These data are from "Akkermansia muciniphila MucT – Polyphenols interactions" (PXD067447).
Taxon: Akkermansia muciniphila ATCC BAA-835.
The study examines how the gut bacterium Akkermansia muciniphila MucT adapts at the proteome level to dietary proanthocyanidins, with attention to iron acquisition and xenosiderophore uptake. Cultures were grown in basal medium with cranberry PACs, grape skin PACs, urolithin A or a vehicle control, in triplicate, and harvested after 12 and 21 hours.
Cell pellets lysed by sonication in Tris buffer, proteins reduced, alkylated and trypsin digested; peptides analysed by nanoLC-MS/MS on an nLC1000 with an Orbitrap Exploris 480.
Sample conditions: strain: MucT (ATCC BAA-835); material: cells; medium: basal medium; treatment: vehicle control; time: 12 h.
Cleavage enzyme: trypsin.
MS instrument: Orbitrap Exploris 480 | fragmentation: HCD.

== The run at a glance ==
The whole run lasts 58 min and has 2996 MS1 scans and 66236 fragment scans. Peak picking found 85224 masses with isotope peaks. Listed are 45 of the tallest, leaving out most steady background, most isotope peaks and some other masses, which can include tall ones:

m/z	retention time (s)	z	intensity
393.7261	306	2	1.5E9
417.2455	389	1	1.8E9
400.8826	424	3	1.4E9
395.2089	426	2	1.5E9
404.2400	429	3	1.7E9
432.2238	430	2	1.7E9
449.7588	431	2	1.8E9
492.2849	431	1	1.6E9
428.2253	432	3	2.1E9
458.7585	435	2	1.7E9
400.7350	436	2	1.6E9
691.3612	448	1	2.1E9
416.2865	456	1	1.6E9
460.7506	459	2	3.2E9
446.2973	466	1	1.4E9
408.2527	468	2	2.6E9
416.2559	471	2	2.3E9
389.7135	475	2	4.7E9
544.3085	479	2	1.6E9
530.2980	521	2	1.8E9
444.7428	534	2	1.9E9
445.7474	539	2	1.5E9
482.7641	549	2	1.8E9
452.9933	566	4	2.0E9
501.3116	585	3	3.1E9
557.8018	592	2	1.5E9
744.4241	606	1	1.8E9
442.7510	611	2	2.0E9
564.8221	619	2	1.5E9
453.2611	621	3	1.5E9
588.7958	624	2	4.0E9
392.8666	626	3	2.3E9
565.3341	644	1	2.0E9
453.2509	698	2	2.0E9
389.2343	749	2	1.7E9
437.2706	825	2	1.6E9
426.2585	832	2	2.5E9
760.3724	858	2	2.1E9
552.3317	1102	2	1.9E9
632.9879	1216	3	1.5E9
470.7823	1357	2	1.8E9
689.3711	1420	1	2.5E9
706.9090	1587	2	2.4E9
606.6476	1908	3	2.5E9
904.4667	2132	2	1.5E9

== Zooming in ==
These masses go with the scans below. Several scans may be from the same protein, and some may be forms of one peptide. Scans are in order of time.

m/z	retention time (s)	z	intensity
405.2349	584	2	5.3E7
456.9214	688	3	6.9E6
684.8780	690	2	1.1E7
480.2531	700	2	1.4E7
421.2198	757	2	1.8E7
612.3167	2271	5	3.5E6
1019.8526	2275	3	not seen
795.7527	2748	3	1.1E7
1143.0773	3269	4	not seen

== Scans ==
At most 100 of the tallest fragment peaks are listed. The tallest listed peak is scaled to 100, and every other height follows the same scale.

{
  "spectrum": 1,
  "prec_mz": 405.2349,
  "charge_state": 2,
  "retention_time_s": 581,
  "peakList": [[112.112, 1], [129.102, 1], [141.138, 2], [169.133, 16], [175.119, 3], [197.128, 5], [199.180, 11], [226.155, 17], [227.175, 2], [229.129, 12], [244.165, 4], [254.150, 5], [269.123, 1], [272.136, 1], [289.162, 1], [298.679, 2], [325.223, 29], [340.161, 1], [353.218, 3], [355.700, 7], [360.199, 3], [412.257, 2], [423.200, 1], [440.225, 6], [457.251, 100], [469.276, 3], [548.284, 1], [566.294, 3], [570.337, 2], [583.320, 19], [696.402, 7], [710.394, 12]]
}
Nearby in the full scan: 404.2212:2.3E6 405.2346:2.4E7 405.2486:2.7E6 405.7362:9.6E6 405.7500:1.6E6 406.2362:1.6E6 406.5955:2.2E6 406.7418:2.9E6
Possible peptides: not identified

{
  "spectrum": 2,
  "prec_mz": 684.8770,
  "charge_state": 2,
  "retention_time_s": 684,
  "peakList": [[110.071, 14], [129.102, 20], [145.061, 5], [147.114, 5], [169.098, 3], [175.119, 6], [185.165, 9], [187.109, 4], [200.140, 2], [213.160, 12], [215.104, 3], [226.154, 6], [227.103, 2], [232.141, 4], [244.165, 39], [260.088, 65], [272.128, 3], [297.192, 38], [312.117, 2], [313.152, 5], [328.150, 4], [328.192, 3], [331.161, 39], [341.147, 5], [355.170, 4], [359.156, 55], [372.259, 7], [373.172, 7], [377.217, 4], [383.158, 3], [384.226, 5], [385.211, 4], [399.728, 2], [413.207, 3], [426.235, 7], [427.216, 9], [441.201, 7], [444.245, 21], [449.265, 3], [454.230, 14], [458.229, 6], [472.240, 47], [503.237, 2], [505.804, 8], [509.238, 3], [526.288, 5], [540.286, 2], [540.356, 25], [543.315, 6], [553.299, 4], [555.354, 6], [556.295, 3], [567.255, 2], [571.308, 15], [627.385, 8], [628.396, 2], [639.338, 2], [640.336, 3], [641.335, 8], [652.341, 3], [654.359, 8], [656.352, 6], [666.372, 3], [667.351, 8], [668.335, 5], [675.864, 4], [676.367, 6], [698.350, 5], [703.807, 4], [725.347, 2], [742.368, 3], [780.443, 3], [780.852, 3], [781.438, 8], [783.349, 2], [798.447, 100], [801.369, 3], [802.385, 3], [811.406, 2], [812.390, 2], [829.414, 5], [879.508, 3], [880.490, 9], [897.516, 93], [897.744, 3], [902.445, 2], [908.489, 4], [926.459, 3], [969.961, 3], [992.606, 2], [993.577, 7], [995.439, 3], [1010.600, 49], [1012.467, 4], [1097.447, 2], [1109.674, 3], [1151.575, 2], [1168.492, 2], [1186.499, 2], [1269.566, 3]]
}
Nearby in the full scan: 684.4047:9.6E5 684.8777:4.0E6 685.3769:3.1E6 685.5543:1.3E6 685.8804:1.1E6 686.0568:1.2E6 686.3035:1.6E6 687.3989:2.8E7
Possible peptides:
  SGDVLVNGSPAKPK [near certain, 99%]
From: Pseudouridine synthase (Amuc_0008, B2UL66)
Interpreted peaks: [(798.45, "y8"), (897.52, "y9"), (260.09, "b3"), (359.16, "b4"), (1010.60, "y10"), (472.24, "b5"), (331.16, "a4"), (244.17, "y2"), (297.19, "internal-PAK"), (540.36, "y5"), (444.25, "a5"), (129.10, "y1-H2O"), (571.31, "b6"), (454.23, "b5-H2O"), (213.16, "internal-VL"), (185.17, "internal-VL-CO"), (880.49, "y9-NH3"), (505.80, "y10^2+"), (667.35, "b7-H2O"), (627.39, "y6"), (993.58, "y10-NH3"), (372.26, "y3"), (226.15, "y2-H2O"), (543.32, "a6"), (676.37, "parent-NH3^2+"), (147.11, "y1"), (341.15, "b4-H2O"), (313.15, "internal-GSPA"), (145.06, "b2"), (668.34, "b7-NH3"), (384.23, "internal-LVNG"), (829.41, "b9"), (187.11, "internal-DV-CO"), (553.30, "b6-H2O"), (675.86, "parent-H2O^2+"), (385.21, "internal-GDVL"), (215.10, "internal-DV"), (780.44, "y8-H2O"), (169.10, "internal-PA"), (879.51, "y9-H2O"), (1109.67, "y11"), (742.37, "b8"), (926.46, "b10"), (449.27, "y9^2+"), (812.39, "b9-NH3"), (200.14, "internal-AK"), (811.41, "b9-H2O"), (399.73, "y8^2+"), (725.35, "b8-NH3")]

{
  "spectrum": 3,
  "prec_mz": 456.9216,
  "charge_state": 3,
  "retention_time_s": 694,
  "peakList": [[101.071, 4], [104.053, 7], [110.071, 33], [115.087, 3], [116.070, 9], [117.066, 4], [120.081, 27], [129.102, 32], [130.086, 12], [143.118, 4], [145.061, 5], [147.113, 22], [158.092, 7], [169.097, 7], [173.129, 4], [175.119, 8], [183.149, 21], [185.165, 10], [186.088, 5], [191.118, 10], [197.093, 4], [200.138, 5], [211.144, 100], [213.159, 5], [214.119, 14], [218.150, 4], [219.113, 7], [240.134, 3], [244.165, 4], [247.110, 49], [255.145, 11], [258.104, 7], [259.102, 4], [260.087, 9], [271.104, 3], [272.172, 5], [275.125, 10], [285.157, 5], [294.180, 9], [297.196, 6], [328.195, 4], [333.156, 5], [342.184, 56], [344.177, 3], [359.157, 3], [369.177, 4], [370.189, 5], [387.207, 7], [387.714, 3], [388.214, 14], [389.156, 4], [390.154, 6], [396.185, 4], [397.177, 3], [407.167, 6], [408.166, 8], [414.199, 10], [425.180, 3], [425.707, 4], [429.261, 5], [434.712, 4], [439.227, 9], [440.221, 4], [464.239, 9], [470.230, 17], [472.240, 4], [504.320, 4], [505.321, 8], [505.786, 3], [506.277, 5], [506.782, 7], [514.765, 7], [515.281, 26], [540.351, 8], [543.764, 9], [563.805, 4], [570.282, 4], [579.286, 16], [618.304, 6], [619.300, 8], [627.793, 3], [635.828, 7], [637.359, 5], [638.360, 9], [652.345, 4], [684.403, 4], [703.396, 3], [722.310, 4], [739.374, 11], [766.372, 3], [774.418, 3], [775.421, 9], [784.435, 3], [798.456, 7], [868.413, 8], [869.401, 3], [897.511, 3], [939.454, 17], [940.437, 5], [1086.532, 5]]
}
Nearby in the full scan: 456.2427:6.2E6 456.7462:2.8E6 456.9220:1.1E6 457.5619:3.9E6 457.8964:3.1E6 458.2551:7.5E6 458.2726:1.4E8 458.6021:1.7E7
The same neutral mass as scan 2, at another charge and at about the same time. Shared peaks include scan 2's b2, b3, b4, b5, y1, y2, y5 and y9.
Possible peptides:
  SGDVLVNGSPAKPK [very likely, 90%]
From: Pseudouridine synthase (Amuc_0008, B2UL66)
Interpreted peaks: [(129.10, "y1-H2O"), (147.11, "y1"), (130.09, "y1-NH3"), (260.09, "b3"), (540.35, "y5"), (145.06, "b2"), (472.24, "b5"), (117.07, "a2"), (684.40, "y7"), (244.17, "y2"), (359.16, "b4"), (897.51, "y9")]
Likely interfering peptide: VNAFAESHPEAAK (3+), giving b2 214.12, y2 218.15, b3 285.16, y5 515.28, y6 652.35, y7 739.37, y8 868.41, y9 939.45

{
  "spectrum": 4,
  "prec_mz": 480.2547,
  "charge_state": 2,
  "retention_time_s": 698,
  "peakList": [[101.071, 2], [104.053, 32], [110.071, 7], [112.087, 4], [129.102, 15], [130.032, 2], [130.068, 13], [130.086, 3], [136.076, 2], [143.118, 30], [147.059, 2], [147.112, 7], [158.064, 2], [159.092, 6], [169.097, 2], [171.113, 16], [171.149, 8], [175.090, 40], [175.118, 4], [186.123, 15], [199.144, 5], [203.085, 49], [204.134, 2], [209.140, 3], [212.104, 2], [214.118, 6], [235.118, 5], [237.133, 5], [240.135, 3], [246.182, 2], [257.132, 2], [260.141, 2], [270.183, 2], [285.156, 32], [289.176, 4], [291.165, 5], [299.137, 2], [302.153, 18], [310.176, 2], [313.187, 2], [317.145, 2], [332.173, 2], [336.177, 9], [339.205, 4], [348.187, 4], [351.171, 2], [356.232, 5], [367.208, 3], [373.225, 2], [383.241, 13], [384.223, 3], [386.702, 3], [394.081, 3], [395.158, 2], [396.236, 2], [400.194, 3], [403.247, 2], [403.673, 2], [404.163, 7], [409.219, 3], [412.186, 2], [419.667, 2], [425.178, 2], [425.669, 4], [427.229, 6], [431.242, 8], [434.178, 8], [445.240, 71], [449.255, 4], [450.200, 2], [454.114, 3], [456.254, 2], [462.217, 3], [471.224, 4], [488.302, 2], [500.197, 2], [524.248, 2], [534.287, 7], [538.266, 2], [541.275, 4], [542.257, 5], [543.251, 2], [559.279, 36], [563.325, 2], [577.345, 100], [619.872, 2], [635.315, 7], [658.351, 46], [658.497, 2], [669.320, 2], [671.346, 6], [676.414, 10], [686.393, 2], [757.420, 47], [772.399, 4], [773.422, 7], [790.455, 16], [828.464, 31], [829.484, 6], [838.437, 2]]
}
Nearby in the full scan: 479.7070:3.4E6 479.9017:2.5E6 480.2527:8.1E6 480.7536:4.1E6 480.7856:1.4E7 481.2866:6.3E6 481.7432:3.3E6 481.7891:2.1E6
Possible peptides:
  MAVVNPGSGK [near certain, 99%]
From: Pseudouridine synthase (Amuc_0008, B2UL66)
Interpreted peaks: [(445.24, "y5"), (203.09, "b2"), (757.42, "y8"), (658.35, "y7"), (175.09, "a2"), (559.28, "y6"), (104.05, "M immonium"), (302.15, "b3"), (186.12, "y2-H2O"), (129.10, "y1-H2O"), (171.15, "internal-VV-CO"), (147.11, "y1"), (214.12, "y5-H2O^2+"), (427.23, "y5-H2O"), (199.14, "internal-VV"), (542.26, "y6-NH3"), (291.17, "y3"), (348.19, "y4"), (541.28, "y6-H2O"), (130.09, "y1-NH3"), (299.14, "internal-PGSG"), (204.13, "y2"), (270.18, "internal-AVV"), (313.19, "internal-VVN"), (212.10, "internal-NP")]
Likely interfering peptide: GLNVPPHVK (2+), giving b2 171.11, y2 246.18, b3 285.16, y3 383.24, b4 384.22, y5 577.35, y6 676.41, y7 790.46

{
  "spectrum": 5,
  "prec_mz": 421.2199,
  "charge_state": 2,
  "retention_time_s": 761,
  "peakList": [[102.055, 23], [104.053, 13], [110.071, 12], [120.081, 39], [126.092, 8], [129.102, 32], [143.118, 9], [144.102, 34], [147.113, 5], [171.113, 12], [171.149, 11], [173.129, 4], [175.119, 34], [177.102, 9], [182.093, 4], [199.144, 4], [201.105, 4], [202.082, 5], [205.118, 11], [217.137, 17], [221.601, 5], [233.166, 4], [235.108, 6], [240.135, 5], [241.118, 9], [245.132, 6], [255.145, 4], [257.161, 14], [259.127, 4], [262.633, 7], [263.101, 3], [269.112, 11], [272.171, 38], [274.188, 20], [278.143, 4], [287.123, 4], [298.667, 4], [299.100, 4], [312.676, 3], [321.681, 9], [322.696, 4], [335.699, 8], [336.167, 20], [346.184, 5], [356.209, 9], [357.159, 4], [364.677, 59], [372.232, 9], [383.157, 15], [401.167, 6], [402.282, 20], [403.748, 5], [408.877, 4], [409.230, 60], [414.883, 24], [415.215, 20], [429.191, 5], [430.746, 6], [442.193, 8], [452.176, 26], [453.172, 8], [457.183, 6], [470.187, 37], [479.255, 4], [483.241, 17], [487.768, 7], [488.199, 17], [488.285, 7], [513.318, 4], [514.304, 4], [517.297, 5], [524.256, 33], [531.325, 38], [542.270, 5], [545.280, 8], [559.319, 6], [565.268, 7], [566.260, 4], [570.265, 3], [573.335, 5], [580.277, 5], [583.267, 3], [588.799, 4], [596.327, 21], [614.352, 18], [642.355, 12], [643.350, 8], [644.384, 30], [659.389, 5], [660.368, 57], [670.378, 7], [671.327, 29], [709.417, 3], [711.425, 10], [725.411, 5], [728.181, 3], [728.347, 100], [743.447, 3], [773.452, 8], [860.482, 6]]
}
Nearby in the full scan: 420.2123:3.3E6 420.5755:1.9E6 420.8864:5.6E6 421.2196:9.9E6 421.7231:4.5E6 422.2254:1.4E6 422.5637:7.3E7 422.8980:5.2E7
Possible peptides:
  LGFDHPR [near certain, 99%]
From: Pseudouridine synthase (Amuc_0008, B2UL66)
Interpreted peaks: [(728.35, "y6"), (409.23, "y3"), (364.68, "y6^2+"), (120.08, "F immonium"), (272.17, "y2"), (175.12, "y1"), (524.26, "y4"), (671.33, "y5"), (336.17, "y5^2+"), (171.11, "b2"), (110.07, "H immonium"), (143.12, "a2"), (262.63, "y4^2+"), (457.18, "internal-GFDH"), (542.27, "a5"), (255.15, "y2-NH3"), (570.27, "b5")]

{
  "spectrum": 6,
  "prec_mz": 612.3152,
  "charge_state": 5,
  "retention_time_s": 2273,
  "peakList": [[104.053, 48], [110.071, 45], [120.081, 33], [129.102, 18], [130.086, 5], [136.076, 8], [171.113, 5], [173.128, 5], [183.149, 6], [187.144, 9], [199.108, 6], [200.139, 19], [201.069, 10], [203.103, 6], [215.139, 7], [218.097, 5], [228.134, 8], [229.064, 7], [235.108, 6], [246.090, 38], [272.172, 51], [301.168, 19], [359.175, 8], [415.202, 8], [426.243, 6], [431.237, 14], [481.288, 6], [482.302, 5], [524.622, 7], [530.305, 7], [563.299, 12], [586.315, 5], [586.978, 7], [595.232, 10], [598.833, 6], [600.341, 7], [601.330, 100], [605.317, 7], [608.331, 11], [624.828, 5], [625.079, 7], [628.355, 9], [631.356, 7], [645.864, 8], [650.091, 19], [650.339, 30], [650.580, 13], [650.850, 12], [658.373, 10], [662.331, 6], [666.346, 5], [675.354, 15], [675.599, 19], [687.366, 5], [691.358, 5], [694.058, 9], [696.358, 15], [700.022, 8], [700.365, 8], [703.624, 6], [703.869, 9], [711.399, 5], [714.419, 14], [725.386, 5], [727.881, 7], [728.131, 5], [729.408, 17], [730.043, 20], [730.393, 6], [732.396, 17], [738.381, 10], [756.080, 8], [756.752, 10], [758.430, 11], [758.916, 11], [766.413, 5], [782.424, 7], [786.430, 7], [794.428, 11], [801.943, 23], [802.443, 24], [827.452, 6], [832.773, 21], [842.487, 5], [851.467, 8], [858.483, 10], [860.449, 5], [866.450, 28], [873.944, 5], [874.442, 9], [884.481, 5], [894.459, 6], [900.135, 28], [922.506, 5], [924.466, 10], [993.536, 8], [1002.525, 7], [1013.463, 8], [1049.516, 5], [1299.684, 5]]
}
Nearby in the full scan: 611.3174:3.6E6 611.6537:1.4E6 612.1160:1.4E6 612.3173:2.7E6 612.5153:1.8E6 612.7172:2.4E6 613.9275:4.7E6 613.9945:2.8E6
Possible peptides:
  MNLTTDDADGKIRLDQYLAAHLPELSR isolated at M+1 [very likely, 95%]
  MNLTTDDADGKIRLDQ(deam)YLAAHLPELSR [long shot, 5%]
Either deamidation, or the instrument picked a heavier isotope.
From: Pseudouridine synthase (Amuc_0008, B2UL66)
Interpreted peaks (first sequence): [(601.33, "y5"), (104.05, "M immonium"), (110.07, "H immonium"), (246.09, "b2"), (900.14, "y24^3+"), (866.45, "y23^3+"), (832.77, "y22^3+"), (301.17, "y5^2+"), (732.40, "y19^3+"), (714.42, "y6"), (794.43, "y21^3+"), (694.06, "y18^3+"), (993.54, "y9"), (359.18, "b3"), (756.08, "y20^3+"), (136.08, "Y immonium"), (851.47, "y7"), (229.06, "b2-NH3"), (426.24, "y7^2+"), (922.51, "y8"), (218.10, "a2")]

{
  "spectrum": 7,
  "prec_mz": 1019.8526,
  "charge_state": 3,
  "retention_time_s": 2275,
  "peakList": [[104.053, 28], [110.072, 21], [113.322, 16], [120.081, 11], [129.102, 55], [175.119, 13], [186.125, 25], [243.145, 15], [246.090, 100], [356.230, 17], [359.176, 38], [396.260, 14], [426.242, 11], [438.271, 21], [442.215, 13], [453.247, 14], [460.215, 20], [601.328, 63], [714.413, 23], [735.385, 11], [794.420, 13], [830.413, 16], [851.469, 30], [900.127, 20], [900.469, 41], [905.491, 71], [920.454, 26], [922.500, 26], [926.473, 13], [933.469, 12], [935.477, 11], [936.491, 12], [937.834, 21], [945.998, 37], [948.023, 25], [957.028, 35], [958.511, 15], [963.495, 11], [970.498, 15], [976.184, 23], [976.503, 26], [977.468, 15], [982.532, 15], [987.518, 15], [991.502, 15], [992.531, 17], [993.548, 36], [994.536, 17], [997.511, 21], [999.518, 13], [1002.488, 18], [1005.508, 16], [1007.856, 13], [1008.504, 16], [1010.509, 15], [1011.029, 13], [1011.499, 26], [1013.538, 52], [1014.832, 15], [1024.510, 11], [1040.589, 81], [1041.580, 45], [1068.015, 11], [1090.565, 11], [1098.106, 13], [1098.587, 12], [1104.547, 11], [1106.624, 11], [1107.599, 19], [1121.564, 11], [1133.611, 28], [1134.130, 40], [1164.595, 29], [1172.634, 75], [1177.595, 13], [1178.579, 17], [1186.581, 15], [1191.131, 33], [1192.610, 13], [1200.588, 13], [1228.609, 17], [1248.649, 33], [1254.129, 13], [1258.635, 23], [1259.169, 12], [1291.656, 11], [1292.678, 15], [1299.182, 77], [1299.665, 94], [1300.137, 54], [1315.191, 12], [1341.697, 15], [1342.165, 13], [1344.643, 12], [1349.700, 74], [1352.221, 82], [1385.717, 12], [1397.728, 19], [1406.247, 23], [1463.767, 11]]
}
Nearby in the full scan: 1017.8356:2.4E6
Possible peptides:
  MNLTTDDADGKIRLDQYLAAHLPELSR isolated at M+1 [near certain, 99%]
From: Pseudouridine synthase (Amuc_0008, B2UL66)
Interpreted peaks: [(246.09, "b2"), (1040.59, "y18^2+"), (1299.18, "y23^2+"), (1349.70, "y24^2+"), (905.49, "y8-NH3"), (601.33, "y5"), (900.47, "y24^3+ iso1"), (359.18, "b3"), (993.55, "y9"), (1248.65, "y22^2+"), (1191.13, "y21^2+"), (851.47, "y7"), (1133.61, "y20^2+"), (104.05, "M immonium"), (922.50, "y8"), (976.50, "y9-NH3"), (948.02, "y16^2+"), (1406.25, "y25^2+"), (714.41, "y6"), (110.07, "H immonium"), (460.22, "b4"), (900.13, "y24^3+"), (1397.73, "y12"), (1228.61, "b22^2+"), (830.41, "b15^2+"), (453.25, "y8-NH3^2+"), (175.12, "y1"), (1098.11, "y19^2+"), (442.22, "b4-H2O"), (1068.02, "b19^2+"), (1106.62, "y10"), (426.24, "y7^2+")]

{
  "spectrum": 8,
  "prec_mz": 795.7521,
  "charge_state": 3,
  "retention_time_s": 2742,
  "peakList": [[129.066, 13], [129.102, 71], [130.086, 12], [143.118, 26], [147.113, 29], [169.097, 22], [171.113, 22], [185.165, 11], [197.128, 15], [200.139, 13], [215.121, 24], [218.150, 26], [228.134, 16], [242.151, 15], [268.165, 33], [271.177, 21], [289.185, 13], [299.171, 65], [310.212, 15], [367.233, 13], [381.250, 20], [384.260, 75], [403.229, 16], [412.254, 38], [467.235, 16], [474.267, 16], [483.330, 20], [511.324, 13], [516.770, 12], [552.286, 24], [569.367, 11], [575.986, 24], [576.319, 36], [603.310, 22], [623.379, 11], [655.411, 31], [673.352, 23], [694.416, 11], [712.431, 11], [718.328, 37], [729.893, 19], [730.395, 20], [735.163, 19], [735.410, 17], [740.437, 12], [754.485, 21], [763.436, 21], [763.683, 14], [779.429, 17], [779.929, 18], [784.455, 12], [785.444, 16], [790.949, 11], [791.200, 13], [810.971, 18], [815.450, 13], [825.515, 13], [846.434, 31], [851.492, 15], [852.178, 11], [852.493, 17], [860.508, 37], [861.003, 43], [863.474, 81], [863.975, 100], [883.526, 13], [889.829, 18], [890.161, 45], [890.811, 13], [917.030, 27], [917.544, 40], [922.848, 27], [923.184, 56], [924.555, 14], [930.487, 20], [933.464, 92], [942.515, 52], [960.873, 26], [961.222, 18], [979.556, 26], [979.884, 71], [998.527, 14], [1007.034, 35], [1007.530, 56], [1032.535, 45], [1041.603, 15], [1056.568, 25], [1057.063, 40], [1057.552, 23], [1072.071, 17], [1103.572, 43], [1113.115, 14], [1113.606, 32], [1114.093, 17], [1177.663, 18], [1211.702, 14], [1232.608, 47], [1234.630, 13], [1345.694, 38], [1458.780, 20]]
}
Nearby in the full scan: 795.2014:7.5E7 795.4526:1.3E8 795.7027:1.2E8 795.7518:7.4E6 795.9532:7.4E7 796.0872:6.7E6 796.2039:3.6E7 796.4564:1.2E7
Possible peptides: no confident match
Some peaks fit a peptide that may have been co-isolated: AGLGLVDAKKLVEGTPAVILEAVSKDEANAAK (4+), giving b2 129.07, y1 147.11, y2 218.15, b3 242.15, y3 289.19, b4 299.17, y4 403.23, b5 412.25, y5 474.27, b6 511.32, y6 603.31, y8 846.43, y9 933.46, y10 1032.54, y11 1103.57, y12 1232.61, y13 1345.69, y14 1458.78

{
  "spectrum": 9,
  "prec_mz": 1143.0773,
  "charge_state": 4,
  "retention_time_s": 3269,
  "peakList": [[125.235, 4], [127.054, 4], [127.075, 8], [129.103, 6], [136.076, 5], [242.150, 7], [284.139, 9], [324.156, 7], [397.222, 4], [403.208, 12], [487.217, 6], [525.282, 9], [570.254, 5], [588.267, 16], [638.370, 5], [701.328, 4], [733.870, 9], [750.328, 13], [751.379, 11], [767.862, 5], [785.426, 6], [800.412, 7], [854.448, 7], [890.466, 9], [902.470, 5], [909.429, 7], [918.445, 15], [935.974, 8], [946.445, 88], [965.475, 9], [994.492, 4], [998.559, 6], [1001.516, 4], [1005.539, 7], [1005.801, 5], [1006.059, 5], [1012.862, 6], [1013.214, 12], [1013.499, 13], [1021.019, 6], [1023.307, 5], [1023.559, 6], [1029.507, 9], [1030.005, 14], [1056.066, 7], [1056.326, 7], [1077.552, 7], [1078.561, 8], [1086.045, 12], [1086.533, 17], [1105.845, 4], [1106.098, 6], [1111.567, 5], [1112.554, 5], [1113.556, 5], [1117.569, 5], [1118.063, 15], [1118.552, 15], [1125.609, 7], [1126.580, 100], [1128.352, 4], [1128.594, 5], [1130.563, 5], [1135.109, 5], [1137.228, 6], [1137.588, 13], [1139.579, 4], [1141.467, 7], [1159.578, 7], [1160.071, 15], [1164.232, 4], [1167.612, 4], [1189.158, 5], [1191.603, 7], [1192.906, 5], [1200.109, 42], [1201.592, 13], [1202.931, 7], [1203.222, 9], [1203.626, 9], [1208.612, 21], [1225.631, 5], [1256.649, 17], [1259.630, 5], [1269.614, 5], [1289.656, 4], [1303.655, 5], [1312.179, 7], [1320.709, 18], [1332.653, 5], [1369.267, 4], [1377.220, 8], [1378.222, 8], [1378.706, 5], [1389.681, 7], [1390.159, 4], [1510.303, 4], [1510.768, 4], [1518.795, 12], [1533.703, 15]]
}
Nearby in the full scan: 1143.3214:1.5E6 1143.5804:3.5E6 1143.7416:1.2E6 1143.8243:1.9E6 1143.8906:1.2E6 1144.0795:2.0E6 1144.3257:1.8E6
Possible peptides:
  RMDFEAPVPPEYTPWLQLFPNGLYGAIPELRPVQEDGGRN [very likely, 90%]
From: Pseudouridine synthase (Amuc_0008, B2UL66)
Interpreted peaks: [(1126.58, "y21^2+"), (946.45, "b8"), (1200.11, "y22^2+"), (1208.61, "y32^3+"), (1256.65, "y23^2+"), (588.27, "internal-PPEYT"), (918.45, "a8"), (1533.70, "b13"), (1160.07, "b19^2+ iso1"), (1118.06, "y21-NH3^2+"), (1030.01, "b17^2+ iso1"), (750.33, "b6"), (1086.05, "b18^2+"), (403.21, "y4"), (1518.80, "y27^2+"), (751.38, "y21^3+"), (733.87, "y13^2+"), (1029.51, "b17^2+"), (965.48, "b16^2+"), (284.14, "internal-PW"), (525.28, "internal-PWLQ"), (935.97, "y17^2+"), (1377.22, "y25^2+"), (854.45, "y16^2+"), (1389.68, "b36^3+"), (800.41, "y22^3+"), (1312.18, "y24-NH3^2+"), (1191.60, "y22-NH3^2+"), (1159.58, "b19^2+"), (324.16, "internal-PPE"), (242.15, "internal-LQ"), (1021.02, "y19^2+"), (487.22, "internal-PPEY"), (1012.86, "y27^3+"), (638.37, "internal-PWLQL"), (136.08, "Y immonium"), (1117.57, "y21-H2O^2+"), (1269.61, "b11"), (397.22, "internal-PWL"), (1510.30, "y27-NH3^2+")]

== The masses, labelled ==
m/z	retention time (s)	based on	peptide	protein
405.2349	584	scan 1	no label	-
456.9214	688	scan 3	SGDVLVNGSPAKPK	Pseudouridine synthase (B2UL66)
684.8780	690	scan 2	SGDVLVNGSPAKPK	Pseudouridine synthase (B2UL66)
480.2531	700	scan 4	MAVVNPGSGK	Pseudouridine synthase (B2UL66)
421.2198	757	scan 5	LGFDHPR	Pseudouridine synthase (B2UL66)
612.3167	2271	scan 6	MNLTTDDADGKIRLDQYLAAHLPELSR isolated at M+1	Pseudouridine synthase (B2UL66)
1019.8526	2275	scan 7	MNLTTDDADGKIRLDQYLAAHLPELSR isolated at M+1	Pseudouridine synthase (B2UL66)
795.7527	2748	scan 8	no label	-
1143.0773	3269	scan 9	RMDFEAPVPPEYTPWLQLFPNGLYGAIPELRPVQEDGGRN	Pseudouridine synthase (B2UL66)

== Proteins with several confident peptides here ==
- Scans 2, 3, 4, 5, 6, 7 and 9: 5 peptides of Pseudouridine synthase (Amuc_0008, B2UL66). These scans cover residues 1-27, 36-49, 196-205, 274-280 and 284-323 of its 323 residues.